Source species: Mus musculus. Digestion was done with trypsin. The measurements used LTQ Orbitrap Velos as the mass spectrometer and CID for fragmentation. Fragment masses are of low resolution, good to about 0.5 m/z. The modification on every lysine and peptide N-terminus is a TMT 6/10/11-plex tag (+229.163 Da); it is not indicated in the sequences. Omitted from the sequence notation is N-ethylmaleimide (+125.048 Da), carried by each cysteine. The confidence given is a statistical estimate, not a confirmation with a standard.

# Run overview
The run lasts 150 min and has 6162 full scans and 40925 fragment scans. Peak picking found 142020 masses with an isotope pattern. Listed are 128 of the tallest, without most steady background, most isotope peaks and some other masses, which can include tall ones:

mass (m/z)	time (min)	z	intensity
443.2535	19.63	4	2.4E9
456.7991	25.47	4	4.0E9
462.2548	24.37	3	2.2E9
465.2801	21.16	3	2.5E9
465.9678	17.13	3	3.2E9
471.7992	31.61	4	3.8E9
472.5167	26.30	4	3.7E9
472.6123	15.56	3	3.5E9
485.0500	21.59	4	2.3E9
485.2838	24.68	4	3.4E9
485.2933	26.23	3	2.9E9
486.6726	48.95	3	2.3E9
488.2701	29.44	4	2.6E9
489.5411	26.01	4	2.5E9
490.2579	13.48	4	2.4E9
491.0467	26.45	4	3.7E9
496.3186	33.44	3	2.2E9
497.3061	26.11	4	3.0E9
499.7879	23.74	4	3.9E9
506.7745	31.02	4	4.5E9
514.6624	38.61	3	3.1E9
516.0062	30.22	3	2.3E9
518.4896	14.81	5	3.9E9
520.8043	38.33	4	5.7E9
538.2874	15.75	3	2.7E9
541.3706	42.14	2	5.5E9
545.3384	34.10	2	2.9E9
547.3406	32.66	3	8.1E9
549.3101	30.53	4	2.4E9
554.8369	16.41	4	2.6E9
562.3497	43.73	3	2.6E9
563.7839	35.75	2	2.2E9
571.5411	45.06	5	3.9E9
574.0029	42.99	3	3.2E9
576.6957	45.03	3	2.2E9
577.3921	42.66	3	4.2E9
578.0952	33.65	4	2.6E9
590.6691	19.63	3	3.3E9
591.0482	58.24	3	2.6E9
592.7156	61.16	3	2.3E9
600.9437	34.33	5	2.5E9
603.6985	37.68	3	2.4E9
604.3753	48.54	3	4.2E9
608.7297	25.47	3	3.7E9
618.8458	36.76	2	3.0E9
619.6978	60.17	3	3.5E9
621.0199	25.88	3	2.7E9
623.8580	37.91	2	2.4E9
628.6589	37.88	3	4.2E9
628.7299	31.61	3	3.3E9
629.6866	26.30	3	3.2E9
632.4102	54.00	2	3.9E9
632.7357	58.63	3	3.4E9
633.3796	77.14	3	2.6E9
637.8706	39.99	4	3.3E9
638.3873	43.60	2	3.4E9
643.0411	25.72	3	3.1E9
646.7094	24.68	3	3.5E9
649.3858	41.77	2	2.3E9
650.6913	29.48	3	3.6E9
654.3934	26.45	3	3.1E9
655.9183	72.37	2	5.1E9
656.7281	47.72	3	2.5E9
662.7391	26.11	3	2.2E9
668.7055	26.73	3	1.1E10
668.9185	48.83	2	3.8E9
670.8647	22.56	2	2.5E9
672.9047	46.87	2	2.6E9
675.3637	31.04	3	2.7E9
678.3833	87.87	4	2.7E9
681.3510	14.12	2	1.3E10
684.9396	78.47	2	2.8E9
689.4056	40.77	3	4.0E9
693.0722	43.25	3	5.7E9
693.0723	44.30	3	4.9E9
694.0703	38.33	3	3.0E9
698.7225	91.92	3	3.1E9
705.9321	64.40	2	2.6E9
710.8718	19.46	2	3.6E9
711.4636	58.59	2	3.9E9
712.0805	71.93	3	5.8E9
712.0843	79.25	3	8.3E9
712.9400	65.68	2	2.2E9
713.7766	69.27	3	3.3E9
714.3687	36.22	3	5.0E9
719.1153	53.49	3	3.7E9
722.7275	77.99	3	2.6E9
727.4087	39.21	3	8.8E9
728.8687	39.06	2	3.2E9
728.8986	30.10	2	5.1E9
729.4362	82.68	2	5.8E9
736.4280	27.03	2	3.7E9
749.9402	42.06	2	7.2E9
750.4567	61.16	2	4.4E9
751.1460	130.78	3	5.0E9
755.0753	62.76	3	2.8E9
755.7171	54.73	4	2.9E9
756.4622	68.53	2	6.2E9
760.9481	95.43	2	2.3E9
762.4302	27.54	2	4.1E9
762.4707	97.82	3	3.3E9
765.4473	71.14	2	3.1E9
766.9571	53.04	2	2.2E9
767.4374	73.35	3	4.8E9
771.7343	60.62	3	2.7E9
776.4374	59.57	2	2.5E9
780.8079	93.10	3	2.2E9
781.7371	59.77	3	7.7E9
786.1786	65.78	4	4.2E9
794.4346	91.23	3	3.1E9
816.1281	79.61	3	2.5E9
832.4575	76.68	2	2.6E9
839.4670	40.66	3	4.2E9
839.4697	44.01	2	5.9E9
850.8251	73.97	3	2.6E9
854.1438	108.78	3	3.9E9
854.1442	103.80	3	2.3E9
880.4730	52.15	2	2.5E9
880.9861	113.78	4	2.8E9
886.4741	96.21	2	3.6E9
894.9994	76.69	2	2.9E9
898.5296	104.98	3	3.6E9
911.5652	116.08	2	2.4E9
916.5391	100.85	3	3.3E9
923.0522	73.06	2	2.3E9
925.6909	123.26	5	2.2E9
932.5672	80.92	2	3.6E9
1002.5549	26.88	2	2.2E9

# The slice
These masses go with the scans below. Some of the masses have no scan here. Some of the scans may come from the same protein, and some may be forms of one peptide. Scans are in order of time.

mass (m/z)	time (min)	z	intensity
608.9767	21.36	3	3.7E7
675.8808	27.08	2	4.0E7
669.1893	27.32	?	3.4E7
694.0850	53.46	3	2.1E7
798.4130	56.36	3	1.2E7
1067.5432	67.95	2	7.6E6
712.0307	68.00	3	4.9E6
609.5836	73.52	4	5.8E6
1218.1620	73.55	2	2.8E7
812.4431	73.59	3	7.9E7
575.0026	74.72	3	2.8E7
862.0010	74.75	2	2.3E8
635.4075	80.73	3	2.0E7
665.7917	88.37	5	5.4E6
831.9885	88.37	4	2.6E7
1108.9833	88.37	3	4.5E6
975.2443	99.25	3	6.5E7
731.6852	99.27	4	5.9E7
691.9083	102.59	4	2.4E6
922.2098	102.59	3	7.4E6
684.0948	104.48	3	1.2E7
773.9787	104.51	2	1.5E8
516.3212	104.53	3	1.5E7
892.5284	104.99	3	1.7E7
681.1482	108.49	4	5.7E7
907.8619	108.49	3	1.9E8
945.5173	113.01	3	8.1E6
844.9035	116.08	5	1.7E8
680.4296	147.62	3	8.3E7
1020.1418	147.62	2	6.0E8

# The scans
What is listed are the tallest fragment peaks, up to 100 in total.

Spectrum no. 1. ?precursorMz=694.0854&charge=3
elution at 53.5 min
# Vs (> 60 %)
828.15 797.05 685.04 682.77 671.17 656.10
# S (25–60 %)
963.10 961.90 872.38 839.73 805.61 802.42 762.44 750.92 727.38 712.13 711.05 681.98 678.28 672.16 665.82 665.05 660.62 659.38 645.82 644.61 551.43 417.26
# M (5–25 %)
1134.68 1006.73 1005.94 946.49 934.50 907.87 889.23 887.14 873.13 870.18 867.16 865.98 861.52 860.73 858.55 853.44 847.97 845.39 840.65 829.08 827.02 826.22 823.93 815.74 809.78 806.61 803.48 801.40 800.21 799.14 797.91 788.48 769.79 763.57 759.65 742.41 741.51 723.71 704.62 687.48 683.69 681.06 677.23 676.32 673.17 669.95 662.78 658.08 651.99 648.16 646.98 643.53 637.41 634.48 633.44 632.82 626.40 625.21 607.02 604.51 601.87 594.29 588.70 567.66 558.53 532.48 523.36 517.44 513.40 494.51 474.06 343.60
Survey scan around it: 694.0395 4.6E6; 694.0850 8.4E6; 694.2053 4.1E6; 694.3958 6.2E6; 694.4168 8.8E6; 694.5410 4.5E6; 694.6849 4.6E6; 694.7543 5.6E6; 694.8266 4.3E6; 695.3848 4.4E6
Possible sequences:
1. KVFLSTTGGAWVISR	almost certain
Peaks accounted for: 660.62 (y5); 711.05 (b10^2); 788.48 (y7); 805.61 (a3); 845.39 (y8); 946.49 (y9); 1134.68 (y11 or b6)

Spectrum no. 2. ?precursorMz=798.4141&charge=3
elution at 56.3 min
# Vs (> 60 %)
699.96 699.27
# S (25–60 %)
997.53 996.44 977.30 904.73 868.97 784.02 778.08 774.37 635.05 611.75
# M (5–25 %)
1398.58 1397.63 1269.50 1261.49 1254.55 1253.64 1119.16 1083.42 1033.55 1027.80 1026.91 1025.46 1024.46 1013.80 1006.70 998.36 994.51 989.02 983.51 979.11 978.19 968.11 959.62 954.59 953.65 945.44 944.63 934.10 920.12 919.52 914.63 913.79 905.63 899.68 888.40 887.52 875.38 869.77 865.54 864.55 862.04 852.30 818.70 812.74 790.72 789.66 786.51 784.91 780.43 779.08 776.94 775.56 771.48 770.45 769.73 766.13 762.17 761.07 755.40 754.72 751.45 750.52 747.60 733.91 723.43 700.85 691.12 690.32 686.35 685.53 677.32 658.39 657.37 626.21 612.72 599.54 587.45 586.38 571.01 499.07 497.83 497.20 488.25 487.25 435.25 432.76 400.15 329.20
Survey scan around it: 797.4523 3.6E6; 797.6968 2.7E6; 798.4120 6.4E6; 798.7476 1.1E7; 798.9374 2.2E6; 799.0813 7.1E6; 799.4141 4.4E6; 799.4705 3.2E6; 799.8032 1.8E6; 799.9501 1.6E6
Possible sequences:
1. RAFMEEFGAEPELAVSAPGR	almost certain
Peaks accounted for: 329.20 (y3); 400.15 (y4); 432.76 (b5^2); 487.25 (y5); 497.20 (b6^2); 499.07 (y10^2); 571.01 (b7^2); 586.38 (y6 or b3-18); 599.54 (b8^2); 635.05 (b9^2); 657.37 (y7); 658.39 (y7 13C); 699.27 (b10^2); 770.45 (y8); 812.74 (b12^2); 864.55 (b5); 868.97 (b13^2); 904.73 (b14^2); 996.44 (y10); 1024.46 (b17-17^2 or b17-18^2); 1253.64 (y13); 1397.63 (b10)

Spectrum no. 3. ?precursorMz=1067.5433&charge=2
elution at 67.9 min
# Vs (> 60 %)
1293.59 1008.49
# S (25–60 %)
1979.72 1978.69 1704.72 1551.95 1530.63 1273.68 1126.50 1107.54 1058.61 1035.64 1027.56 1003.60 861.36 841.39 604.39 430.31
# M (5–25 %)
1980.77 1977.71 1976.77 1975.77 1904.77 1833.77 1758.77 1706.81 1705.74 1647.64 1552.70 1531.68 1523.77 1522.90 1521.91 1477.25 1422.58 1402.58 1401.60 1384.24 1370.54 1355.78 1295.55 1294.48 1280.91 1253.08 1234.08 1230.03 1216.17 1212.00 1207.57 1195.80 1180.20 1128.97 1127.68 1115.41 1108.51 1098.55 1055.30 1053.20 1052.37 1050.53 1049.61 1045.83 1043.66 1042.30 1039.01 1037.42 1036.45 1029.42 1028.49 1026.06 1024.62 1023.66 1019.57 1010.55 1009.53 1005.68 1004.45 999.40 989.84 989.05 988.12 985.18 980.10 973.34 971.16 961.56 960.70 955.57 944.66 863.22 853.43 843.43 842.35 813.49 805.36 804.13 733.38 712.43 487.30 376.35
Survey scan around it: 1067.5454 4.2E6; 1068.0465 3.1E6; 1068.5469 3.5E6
Possible sequences:
1. AEGPQEWVFQECK	almost certain
Peaks accounted for: 376.35 (y1); 430.31 (b2); 487.30 (b3); 604.39 (y2); 712.43 (b5); 733.38 (y3); 841.39 (b6); 842.35 (b6 13C); 861.36 (y4); 1008.49 (y5); 1027.56 (b7); 1028.49 (b7 13C); 1058.61 (prec-18^2); 1098.55 (a8); 1107.54 (y6); 1126.50 (b8); 1127.68 (b8 13C); 1273.68 (b9); 1293.59 (y7); 1294.48 (y7 13C); 1401.60 (b10); 1402.58 (b10 13C); 1422.58 (y8); 1530.63 (b11); 1531.68 (b11 13C); 1647.64 (y10); 1704.72 (y11); 1705.74 (y11 13C); 1758.77 (b12); 1833.77 (y12)

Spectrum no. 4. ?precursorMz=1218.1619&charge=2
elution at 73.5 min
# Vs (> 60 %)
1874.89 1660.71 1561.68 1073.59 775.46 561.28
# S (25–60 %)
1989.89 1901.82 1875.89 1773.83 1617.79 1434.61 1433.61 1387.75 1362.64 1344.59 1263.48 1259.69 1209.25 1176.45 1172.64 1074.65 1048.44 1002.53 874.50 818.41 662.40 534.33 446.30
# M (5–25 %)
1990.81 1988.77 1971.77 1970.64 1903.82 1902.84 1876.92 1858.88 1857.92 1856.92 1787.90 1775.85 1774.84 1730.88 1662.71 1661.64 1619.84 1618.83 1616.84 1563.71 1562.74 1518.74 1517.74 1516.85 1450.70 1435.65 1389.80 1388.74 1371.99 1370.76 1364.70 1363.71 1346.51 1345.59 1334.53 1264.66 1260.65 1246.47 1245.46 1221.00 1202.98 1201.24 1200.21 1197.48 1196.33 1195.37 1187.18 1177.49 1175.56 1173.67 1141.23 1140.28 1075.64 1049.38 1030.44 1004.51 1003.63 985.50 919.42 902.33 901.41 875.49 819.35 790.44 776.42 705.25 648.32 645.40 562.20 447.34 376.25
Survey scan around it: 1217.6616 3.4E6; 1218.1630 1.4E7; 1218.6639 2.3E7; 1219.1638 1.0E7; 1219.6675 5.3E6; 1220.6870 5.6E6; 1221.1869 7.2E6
Possible sequences:
1. TDDSGLTEQSVAQVLQSAK	almost certain
Peaks accounted for: 376.25 (y1); 446.30 (b2); 534.33 (y3); 561.28 (b3); 562.20 (b3 13C); 645.40 (y4-17); 648.32 (b4); 662.40 (y4); 705.25 (b5); 775.46 (y5); 776.42 (y5 13C); 818.41 (b6); 819.35 (b6 13C); 874.50 (y6); 875.49 (y6 13C); 901.41 (b7-18); 919.42 (b7); 985.50 (y7-17); 1002.53 (y7); 1003.63 (y7 13C); 1030.44 (b8-18); 1048.44 (b8); 1049.38 (b8 13C); 1073.59 (y8); 1074.65 (y8 13C); 1172.64 (y9); 1173.67 (y9 13C); 1176.45 (b9); 1177.49 (b9 13C); 1209.25 (prec-18^2); 1245.46 (b10-18); 1259.69 (y10); 1260.65 (y10 13C); 1263.48 (b10); 1264.66 (b10 13C); 1344.59 (b11-18); 1362.64 (b11); 1363.71 (b11 13C); 1387.75 (y11); 1388.74 (y11 13C); 1433.61 (b12); 1434.61 (b12 13C); 1516.85 (y12); 1517.74 (y12 13C); 1561.68 (b13); 1562.74 (b13 13C); 1617.79 (y13); 1618.83 (y13 13C); 1660.71 (b14); 1661.64 (b14 13C); 1730.88 (y14); 1773.83 (b15); 1774.84 (b15 13C); 1787.90 (y15); 1856.92 (y16-18); 1857.92 (y16-17); 1858.88 (y16-17 13C); 1874.89 (y16); 1875.89 (y16 13C); 1901.82 (b16); 1902.84 (b16 13C); 1989.89 (y17); 1990.81 (y17 13C)

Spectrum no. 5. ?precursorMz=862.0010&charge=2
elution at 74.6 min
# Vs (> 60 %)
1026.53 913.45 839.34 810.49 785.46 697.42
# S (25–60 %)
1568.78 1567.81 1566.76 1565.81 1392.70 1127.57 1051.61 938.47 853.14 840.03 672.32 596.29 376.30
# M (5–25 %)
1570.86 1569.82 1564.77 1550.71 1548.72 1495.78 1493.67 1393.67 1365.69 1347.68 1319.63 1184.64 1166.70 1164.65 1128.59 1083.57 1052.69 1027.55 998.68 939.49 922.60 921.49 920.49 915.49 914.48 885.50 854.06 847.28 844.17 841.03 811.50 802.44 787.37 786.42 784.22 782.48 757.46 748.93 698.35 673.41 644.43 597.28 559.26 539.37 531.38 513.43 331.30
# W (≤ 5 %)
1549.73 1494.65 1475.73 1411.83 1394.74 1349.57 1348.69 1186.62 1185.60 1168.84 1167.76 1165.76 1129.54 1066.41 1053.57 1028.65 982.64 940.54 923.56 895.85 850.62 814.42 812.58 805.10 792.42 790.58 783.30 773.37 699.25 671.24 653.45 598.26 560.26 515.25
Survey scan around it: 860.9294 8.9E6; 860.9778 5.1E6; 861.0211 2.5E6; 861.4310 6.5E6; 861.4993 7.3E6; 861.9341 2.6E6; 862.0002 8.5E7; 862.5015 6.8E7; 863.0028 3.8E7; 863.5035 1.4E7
Possible sequences:
1. TCLLQITGYK	almost certain
Peaks accounted for: 331.30 (b1); 376.30 (y1); 531.38 (a2); 539.37 (y2); 559.26 (b2); 560.26 (b2 13C); 596.29 (y3); 597.28 (y3 13C); 644.43 (a3); 672.32 (b3); 673.41 (b3 13C); 697.42 (y4); 698.35 (y4 13C); 757.46 (a4); 785.46 (b4); 786.42 (b4 13C); 792.42 (y5-18); 810.49 (y5); 811.50 (y5 13C); 853.14 (prec-18^2); 885.50 (a5); 913.45 (b5); 914.48 (b5 13C); 920.49 (y6-18); 921.49 (y6-17); 922.60 (y6-17 13C); 938.47 (y6); 939.49 (y6 13C); 1026.53 (b6); 1027.55 (b6 13C); 1051.61 (y7); 1052.69 (y7 13C); 1127.57 (b7); 1128.59 (b7 13C); 1164.65 (y8); 1165.76 (y8 13C); 1166.70 (b8-18); 1167.76 (b8-18 13C); 1184.64 (b8); 1185.60 (b8 13C); 1347.68 (b9); 1348.69 (b9 13C); 1392.70 (y9); 1393.67 (y9 13C)

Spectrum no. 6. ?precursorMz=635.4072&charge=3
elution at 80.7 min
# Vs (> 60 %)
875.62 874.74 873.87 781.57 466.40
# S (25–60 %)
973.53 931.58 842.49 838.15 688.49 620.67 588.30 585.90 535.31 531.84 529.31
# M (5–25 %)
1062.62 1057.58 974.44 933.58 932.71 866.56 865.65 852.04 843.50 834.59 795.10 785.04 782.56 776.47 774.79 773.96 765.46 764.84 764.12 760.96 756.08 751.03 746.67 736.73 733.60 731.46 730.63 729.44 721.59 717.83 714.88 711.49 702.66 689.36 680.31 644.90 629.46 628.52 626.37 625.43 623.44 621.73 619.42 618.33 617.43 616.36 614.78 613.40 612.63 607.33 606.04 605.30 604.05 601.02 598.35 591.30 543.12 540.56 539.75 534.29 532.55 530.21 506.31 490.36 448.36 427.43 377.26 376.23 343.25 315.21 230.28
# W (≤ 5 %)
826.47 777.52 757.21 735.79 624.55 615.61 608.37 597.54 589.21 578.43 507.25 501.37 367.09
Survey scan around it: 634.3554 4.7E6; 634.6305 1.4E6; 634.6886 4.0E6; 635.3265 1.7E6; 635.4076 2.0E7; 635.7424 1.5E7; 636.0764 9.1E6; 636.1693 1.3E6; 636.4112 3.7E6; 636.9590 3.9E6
Possible sequences:
1. LWSLLMPTKK	almost certain
Peaks accounted for: 315.21 (a1); 343.25 (b1); 376.23 (y1); 466.40 (y4^2); 501.37 (a2); 529.31 (b2); 530.21 (b2 13C); 531.84 (y5^2); 588.30 (a3 or y6^2); 598.35 (b3-18); 616.36 (b3); 629.46 (prec-18^3); 644.90 (y7^2); 688.49 (y8^2); 729.44 (b4); 730.63 (b4 13C); 733.60 (y2); 756.08 (b9-18^2); 764.84 (b9^2); 781.57 (y9^2); 834.59 (y3); 842.49 (b5); 843.50 (b5 13C); 931.58 (y4); 932.71 (y4 13C); 973.53 (b6); 974.44 (b6 13C); 1062.62 (y5)

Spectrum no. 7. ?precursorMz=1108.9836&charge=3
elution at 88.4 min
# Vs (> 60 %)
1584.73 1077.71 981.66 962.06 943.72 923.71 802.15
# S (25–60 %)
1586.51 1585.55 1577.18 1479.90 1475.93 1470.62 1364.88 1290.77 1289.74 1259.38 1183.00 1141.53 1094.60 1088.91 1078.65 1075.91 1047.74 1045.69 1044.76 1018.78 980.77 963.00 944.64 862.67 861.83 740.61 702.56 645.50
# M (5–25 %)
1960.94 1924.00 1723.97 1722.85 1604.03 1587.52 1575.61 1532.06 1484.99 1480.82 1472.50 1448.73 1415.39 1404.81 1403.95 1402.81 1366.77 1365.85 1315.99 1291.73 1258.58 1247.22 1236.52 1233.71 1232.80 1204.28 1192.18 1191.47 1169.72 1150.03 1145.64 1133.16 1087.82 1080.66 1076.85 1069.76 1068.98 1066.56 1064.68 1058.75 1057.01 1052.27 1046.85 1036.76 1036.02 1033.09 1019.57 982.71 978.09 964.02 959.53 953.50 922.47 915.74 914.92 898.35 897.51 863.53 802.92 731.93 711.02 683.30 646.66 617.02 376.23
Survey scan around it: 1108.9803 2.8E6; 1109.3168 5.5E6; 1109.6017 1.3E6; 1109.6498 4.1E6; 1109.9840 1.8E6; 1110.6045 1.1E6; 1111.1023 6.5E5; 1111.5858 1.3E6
Possible sequences:
1. RPNVLLLLTDDQDAELGGMTPLKK	almost certain
Peaks accounted for: 376.23 (y1); 645.50 (y8^2); 683.30 (b10^2); 740.61 (b11^2); 802.15 (y18^3 or y11^2); 861.83 (b13^2); 897.51 (b14^2); 922.47 (b6); 923.71 (y13^2); 943.72 (y4); 944.64 (y4 13C); 962.06 (b15^2); 980.77 (y23^3 or y14^2); 1018.78 (b16^2); 1044.76 (y5); 1045.69 (y5 13C); 1075.91 (b18^2); 1088.91 (y16^2); 1141.53 (b19^2); 1145.64 (y17^2); 1232.80 (y7); 1289.74 (y8); 1290.77 (y8 13C); 1364.88 (b10 or y21^2); 1402.81 (y9); 1403.95 (y9 13C); 1470.62 (y23^2); 1479.90 (b11); 1480.82 (b11 13C); 1532.06 (y10); 1722.85 (b13); 1723.97 (b13 13C); 1960.94 (y14)

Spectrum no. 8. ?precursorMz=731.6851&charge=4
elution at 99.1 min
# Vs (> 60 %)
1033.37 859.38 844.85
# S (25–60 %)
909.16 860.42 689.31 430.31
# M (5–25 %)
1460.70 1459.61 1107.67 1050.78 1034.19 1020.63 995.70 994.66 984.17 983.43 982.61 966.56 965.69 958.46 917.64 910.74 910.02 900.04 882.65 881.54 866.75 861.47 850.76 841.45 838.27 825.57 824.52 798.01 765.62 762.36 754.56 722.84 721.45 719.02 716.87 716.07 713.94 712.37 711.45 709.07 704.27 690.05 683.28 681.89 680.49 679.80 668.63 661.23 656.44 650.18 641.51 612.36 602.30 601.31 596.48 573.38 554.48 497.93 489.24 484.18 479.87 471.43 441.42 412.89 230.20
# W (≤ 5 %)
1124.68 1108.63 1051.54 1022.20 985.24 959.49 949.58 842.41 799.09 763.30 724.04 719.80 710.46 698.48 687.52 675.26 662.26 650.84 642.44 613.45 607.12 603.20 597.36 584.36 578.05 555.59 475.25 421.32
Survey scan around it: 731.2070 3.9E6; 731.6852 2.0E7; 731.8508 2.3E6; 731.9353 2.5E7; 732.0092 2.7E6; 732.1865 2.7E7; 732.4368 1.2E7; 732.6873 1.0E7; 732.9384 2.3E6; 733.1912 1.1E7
Possible sequences:
1. PTLAVIGLIKPLGSM[Oxidation]VPTGETQAR	almost certain
Peaks accounted for: 430.31 (y8^2); 441.42 (b7^2); 475.25 (y4); 479.87 (y9^2); 497.93 (b8^2); 554.48 (b9^2); 584.36 (a4); 612.36 (b4); 613.45 (b4 13C); 661.23 (y6); 662.26 (y6 13C); 711.45 (b5); 712.37 (b5 13C); 762.36 (y7); 824.52 (b6); 838.27 (b12^2); 841.45 (y8-18); 859.38 (y8); 860.42 (y8 13C); 881.54 (b7); 882.65 (b7 13C); 909.16 (y15^2); 958.46 (y9); 959.49 (y9 13C); 965.69 (y16^2); 983.43 (b15^2); 994.66 (b8); 1022.20 (y17^2); 1033.37 (b16^2); 1050.78 (y18^2); 1107.67 (b9); 1108.63 (b9 13C); 1459.61 (y14); 1460.70 (y14 13C)

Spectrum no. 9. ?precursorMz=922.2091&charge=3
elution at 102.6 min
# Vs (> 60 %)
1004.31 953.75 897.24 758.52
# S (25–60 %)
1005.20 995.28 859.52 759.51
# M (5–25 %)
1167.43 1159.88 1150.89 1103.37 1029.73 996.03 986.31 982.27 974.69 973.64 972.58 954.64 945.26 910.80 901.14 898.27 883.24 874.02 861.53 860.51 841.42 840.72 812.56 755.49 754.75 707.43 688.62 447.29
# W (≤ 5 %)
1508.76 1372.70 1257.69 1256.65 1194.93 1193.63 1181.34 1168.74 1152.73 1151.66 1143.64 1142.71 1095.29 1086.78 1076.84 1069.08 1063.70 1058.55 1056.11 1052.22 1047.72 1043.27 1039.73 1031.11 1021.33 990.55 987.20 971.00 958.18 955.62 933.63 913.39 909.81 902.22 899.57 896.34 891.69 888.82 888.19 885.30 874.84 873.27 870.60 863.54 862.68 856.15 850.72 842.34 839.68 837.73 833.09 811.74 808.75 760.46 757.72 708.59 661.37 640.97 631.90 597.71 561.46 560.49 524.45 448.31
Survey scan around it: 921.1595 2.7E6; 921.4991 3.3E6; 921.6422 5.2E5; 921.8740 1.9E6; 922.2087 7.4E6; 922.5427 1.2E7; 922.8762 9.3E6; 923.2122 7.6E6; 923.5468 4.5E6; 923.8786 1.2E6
Possible sequences:
1. GIAVHPELFSIDNGLLTPTLKA	almost certain
Peaks accounted for: 447.29 (y2); 448.31 (y2 13C); 560.49 (y3); 661.37 (y4); 688.62 (b11-18^2); 707.43 (b5); 708.59 (b5 13C); 758.52 (y5); 759.51 (y5 13C); 840.72 (b14^2); 859.52 (y6); 897.24 (b15^2); 933.63 (b7); 953.75 (b16^2); 972.58 (y7); 995.28 (b17-18^2); 1004.31 (b17^2); 1142.71 (y9); 1143.64 (y9 13C); 1159.88 (b20^2); 1193.63 (b9); 1256.65 (y10); 1508.76 (b12)

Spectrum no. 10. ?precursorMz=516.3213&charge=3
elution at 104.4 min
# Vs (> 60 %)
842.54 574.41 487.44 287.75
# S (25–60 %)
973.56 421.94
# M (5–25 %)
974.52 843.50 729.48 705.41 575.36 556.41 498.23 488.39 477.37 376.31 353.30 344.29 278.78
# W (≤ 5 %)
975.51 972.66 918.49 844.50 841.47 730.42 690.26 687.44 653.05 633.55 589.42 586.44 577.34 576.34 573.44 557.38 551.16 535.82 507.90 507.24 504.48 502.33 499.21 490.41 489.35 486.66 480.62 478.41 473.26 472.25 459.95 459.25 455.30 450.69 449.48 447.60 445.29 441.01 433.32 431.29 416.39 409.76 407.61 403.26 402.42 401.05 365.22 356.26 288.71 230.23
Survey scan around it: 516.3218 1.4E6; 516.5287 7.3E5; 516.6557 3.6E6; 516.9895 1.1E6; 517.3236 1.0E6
Relative to scan 6, the neutral mass is about 357.26 Da lighter. Shared peaks include that scan's b4, b5, b6 and y1. Moved by the same mass, divided by the ion's charge: scan 6's b9^2 to 586.44 (b8^2 here), y3 to 477.37 (y2 here), y4 to 574.41 (y3 here), y4^2 to 287.75 (y3^2 here), y5 to 705.41 (y4 here).
Possible sequences:
1. LWSLLMPTK	almost certain
Peaks accounted for: 287.75 (y3^2); 344.29 (y4-18^2); 353.30 (y4^2); 376.31 (y1); 421.94 (b5^2); 459.25 (y2-18); 477.37 (y2); 478.41 (y2 13C); 487.44 (b6^2); 535.82 (b7^2); 556.41 (y3-18); 574.41 (y3); 575.36 (y3 13C); 577.34 (b8-18^2); 586.44 (b8^2); 687.44 (y4-18); 705.41 (y4); 729.48 (b4); 730.42 (b4 13C); 842.54 (b5); 843.50 (b5 13C); 973.56 (b6); 974.52 (b6 13C)

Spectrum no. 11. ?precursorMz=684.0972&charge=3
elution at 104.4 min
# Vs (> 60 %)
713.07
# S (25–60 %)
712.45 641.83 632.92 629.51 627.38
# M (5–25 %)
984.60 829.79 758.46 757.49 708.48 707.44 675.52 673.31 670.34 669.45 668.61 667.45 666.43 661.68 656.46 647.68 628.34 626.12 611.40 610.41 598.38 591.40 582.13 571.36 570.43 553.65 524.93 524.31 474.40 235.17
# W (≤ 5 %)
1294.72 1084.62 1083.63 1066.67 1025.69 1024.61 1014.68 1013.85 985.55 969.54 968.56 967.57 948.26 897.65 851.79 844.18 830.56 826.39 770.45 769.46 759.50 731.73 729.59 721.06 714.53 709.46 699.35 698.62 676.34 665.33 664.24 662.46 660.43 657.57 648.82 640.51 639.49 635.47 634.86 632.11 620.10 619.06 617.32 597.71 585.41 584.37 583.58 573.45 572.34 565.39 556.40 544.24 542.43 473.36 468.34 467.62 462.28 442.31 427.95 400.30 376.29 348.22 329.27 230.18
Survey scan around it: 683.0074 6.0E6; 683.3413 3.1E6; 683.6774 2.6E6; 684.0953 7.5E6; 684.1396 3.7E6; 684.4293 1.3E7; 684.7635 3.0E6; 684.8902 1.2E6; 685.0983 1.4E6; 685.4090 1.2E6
Possible sequences:
1. GLPLFPLVKPHINF	almost certain
Peaks accounted for: 400.30 (b2); 524.93 (b8-18^2); 542.43 (y7^2); 553.65 (b11^3); 591.40 (b12^3); 610.41 (b4); 611.40 (b4 13C); 627.38 (y5); 628.34 (y5 13C); 629.51 (b13^3); 647.68 (y9^2); 712.45 (b9^2); 721.06 (y10^2); 757.49 (b5); 758.46 (b5 13C); 829.79 (b11^2); 984.60 (y6); 985.55 (y6 13C); 1083.63 (y7)

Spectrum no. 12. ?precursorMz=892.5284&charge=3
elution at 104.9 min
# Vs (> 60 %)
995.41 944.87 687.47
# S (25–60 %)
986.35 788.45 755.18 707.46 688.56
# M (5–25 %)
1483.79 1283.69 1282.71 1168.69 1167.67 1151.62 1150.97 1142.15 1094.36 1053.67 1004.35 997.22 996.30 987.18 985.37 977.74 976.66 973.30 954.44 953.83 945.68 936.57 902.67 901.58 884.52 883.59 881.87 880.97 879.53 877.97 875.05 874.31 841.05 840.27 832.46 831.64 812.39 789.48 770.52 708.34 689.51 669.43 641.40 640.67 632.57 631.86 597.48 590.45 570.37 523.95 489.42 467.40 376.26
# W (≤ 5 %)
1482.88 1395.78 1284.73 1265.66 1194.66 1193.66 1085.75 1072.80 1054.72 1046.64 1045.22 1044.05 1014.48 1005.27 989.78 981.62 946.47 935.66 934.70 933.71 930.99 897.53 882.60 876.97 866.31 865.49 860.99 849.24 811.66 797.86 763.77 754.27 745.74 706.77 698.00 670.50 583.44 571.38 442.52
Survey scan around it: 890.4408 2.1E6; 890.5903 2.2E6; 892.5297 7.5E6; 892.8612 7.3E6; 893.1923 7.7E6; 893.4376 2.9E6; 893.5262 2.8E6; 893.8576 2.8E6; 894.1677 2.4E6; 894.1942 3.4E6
Possible sequences:
1. GIAVHPELFSID[Dehydrated]NGLLTPTLK	about even
2. GIAVHPELFS[Dehydrated]IDNGLLTPTLK	less likely
3. GIAVHPELFSIDNGLLT[Dehydrated]PTLK	less likely
Same sequence; the site is what is uncertain.
Peaks accounted for (best match): 376.26 (y1); 467.40 (b7^2); 489.42 (y2); 523.95 (b8^2); 570.37 (b4); 571.38 (b4 13C); 590.45 (y3); 597.48 (b9^2); 631.86 (b10-18^2); 669.43 (y4-18); 687.47 (y4); 707.46 (b5); 708.34 (b5 13C); 770.52 (y5-18); 788.45 (y5); 789.48 (y5 13C); 831.64 (b14^2); 883.59 (y6-18); 901.58 (y6); 902.67 (y6 13C); 933.71 (b7); 936.57 (y15^2); 944.87 (b16^2); 985.37 (y16^2); 986.35 (b17-18^2); 995.41 (b17^2); 1046.64 (b8); 1053.67 (y17^2 or y8-18); 1150.97 (b20^2); 1168.69 (y9-17); 1193.66 (b9); 1282.71 (y10); 1395.78 (y11); 1482.88 (y12)

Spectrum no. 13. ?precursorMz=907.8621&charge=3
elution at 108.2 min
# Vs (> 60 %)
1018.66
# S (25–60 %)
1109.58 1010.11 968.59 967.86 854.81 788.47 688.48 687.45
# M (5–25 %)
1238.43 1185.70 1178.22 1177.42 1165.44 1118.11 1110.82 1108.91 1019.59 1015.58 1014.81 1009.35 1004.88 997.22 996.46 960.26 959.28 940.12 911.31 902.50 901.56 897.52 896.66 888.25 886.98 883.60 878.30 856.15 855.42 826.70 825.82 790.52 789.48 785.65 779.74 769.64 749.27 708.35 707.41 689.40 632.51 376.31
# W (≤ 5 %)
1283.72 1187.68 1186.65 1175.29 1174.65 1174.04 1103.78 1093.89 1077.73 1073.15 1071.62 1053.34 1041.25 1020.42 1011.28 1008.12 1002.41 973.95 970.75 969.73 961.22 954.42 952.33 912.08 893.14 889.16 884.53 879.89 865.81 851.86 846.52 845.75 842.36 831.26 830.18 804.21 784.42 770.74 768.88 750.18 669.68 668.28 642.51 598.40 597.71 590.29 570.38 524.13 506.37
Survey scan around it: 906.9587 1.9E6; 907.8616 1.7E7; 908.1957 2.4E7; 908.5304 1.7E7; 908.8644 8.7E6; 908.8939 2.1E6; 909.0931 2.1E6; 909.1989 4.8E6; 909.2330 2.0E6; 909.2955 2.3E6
Possible sequences:
1. GIAVHPELFS[Formyl]IDNGLLTPTLK	highly likely
Peaks accounted for: 376.31 (y1); 570.38 (b4); 590.29 (y3); 687.45 (y4); 788.47 (y5); 789.48 (y5 13C); 854.81 (b14^2); 901.56 (y6); 902.50 (y6 13C); 911.31 (b15^2); 967.86 (b16^2); 1071.62 (y8); 1185.70 (y9); 1186.65 (y9 13C)

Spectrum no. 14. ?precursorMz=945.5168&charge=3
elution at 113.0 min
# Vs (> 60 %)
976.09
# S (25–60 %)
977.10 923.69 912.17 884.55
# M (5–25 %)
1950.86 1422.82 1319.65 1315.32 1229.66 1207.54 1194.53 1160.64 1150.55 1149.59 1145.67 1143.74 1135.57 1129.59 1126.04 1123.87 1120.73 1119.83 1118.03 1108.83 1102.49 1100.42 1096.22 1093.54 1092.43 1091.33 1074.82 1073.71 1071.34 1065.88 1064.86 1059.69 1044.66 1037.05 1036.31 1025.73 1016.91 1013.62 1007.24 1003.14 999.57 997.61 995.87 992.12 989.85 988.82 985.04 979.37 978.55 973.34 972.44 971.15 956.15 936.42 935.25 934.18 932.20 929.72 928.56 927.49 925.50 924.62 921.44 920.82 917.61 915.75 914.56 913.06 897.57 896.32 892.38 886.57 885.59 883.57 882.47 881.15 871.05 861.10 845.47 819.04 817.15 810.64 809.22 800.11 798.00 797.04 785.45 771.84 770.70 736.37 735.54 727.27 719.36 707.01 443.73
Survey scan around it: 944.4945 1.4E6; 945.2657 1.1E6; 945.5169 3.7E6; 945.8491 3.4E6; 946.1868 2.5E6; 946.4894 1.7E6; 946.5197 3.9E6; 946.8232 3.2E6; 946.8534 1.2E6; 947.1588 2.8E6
Possible sequences:
1. AAAAATVVPPMVGGPPFVGPVGFGPADR	almost certain
Peaks accounted for: 707.01 (y14^2); 719.36 (y7); 735.54 (y15^2); 785.45 (b7); 800.11 (b16-18^2); 809.22 (b16^2); 882.47 (b17^2); 884.55 (b8); 885.59 (b8 13C); 927.49 (y19^2); 932.20 (b18^2); 972.44 (y10); 973.34 (y10 13C); 976.09 (y20^2); 1025.73 (y21^2); 1071.34 (y11); 1126.04 (y23^2); 1160.64 (b23^2); 1422.82 (b14); 1950.86 (y20)

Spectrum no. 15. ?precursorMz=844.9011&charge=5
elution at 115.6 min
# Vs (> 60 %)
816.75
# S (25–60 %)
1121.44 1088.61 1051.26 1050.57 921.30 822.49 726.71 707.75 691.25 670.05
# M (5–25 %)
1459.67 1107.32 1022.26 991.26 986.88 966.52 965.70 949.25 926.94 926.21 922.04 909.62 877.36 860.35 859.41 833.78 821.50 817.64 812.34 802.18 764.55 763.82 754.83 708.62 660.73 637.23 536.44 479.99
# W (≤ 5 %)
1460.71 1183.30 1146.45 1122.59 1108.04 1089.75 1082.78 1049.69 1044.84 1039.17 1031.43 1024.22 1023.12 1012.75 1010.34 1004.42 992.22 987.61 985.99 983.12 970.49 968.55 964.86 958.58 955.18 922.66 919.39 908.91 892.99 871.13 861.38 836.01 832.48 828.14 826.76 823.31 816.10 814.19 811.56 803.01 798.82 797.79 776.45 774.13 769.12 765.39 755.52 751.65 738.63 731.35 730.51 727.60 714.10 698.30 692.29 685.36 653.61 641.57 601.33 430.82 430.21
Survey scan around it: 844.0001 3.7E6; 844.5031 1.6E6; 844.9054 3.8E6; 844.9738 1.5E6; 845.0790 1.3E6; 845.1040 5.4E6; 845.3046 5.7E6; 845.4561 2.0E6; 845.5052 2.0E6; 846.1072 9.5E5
Possible sequences:
1. YIFPAHLPKPTLAVIGLIKPLGSM[Oxidation]VPTGETQAR picked at isotope +1	less likely
Peaks accounted for: 479.99 (b6^2 or y9^2); 536.44 (b7^2); 726.71 (b16^3); 763.82 (b9^2); 764.55 (b17^3); 802.18 (b18^3); 812.34 (b10^2); 821.50 (b5); 859.41 (y8); 860.35 (y8 13C); 921.30 (b19^3); 965.70 (y16^2); 1050.57 (y18^2 or y26^3); 1107.32 (y19^2); 1121.44 (b25^3); 1459.67 (y14); 1460.71 (y14 13C)

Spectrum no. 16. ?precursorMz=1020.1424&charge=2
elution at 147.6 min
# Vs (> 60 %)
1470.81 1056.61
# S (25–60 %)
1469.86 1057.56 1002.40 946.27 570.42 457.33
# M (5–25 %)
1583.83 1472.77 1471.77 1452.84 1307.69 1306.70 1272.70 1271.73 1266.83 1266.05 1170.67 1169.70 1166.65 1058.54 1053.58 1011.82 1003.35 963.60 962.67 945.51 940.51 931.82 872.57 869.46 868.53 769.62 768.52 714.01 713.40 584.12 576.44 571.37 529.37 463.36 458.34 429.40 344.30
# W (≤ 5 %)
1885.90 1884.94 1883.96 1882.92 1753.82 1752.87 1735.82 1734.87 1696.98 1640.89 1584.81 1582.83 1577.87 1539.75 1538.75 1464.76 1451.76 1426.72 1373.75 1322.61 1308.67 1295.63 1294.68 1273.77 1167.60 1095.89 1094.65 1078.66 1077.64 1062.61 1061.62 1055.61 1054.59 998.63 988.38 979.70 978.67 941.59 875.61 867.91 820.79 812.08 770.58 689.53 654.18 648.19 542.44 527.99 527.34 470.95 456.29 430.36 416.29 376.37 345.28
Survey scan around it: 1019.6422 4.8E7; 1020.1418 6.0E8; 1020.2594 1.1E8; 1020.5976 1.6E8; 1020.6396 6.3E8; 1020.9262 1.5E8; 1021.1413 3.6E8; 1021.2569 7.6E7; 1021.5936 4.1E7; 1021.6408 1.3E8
Possible sequences:
1. NLLPTPIVSWLISK	almost certain
Peaks accounted for: 344.30 (b1); 376.37 (y1); 429.40 (a2); 457.33 (b2); 458.34 (b2 13C); 463.36 (y2); 542.44 (a3); 570.42 (b3); 571.37 (b3 13C); 576.44 (y3); 689.53 (y4); 768.52 (b5); 875.61 (y5); 945.51 (y6-17); 962.67 (y6); 978.67 (b7); 1061.62 (y7); 1077.64 (b8); 1271.73 (y9); 1452.84 (y11-17); 1469.86 (y11)

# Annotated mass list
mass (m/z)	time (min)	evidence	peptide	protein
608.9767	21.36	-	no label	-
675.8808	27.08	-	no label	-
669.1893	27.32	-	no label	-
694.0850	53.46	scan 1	KVFLSTTGGAWVISR	Fmo1
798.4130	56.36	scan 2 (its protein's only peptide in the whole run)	RAFMEEFGAEPELAVSAPGR	Galk1 (rests on one peptide)
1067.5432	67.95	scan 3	AEGPQEWVFQECK	Ide
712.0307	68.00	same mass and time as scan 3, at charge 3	AEGPQEWVFQECK	Ide
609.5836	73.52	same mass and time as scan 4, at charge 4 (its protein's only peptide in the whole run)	TDDSGLTEQSVAQVLQSAK	Copz2 (rests on one peptide)
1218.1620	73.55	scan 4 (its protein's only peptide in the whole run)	TDDSGLTEQSVAQVLQSAK	Copz2 (rests on one peptide)
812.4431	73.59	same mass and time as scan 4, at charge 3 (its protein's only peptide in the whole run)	TDDSGLTEQSVAQVLQSAK	Copz2 (rests on one peptide)
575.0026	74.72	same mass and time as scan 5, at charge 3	TCLLQITGYK	Elmod2
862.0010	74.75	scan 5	TCLLQITGYK	Elmod2
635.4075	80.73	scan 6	LWSLLMPTKK	Elmod2
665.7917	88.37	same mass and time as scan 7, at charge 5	RPNVLLLLTDDQDAELGGMTPLKK	Gns
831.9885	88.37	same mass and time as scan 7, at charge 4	RPNVLLLLTDDQDAELGGMTPLKK	Gns
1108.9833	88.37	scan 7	RPNVLLLLTDDQDAELGGMTPLKK	Gns
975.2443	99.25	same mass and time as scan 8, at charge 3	PTLAVIGLIKPLGSM[Oxidation]VPTGETQAR	Fmo1
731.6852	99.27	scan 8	PTLAVIGLIKPLGSM[Oxidation]VPTGETQAR	Fmo1
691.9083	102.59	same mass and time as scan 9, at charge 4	GIAVHPELFSIDNGLLTPTLKA	Acsl1
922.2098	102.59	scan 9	GIAVHPELFSIDNGLLTPTLKA	Acsl1
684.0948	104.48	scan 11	GLPLFPLVKPHINF	Ide
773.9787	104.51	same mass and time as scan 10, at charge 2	LWSLLMPTK	Elmod2
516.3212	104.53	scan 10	LWSLLMPTK	Elmod2
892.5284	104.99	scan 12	GIAVHPELFSID[Dehydrated]NGLLTPTLK (only a guess)	Acsl1, if the peptide is right
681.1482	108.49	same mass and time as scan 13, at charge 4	GIAVHPELFS[Formyl]IDNGLLTPTLK	Acsl1
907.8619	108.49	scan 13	GIAVHPELFS[Formyl]IDNGLLTPTLK	Acsl1
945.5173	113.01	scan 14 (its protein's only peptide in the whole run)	AAAAATVVPPMVGGPPFVGPVGFGPADR	Rbm42 (rests on one peptide)
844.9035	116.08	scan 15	YIFPAHLPKPTLAVIGLIKPLGSM[Oxidation]VPTGETQAR picked at isotope +1 (only a guess)	Fmo1, if the peptide is right
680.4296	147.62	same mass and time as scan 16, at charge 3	NLLPTPIVSWLISK	Fmo1
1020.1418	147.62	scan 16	NLLPTPIVSWLISK	Fmo1

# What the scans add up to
- Scans 1, 8 and 16: 3 peptides of Flavin-containing monooxygenase 1 (Fmo1, P50285). These scans cover residues 209-223, 245-258 and 364-387 of its 532 residues. Scan 15 may belong here too.
- Scans 3 and 11: 2 peptides of Insulin-degrading enzyme (Ide, Q9JHR7). These scans cover residues 403-415 and 1001-1014 of its 1019 residues.
- Scans 5, 6 and 10: 3 peptides of ELMO domain-containing protein 2 (Elmod2, Q8BGF6). These scans cover residues 97-106 and 134-143 of its 293 residues.
- Scans 9 and 13: 2 peptides of Long-chain-fatty-acid--CoA ligase 1 (Acsl1, P41216). These scans cover residues 656-677 of its 699 residues. Scan 12 may belong here too.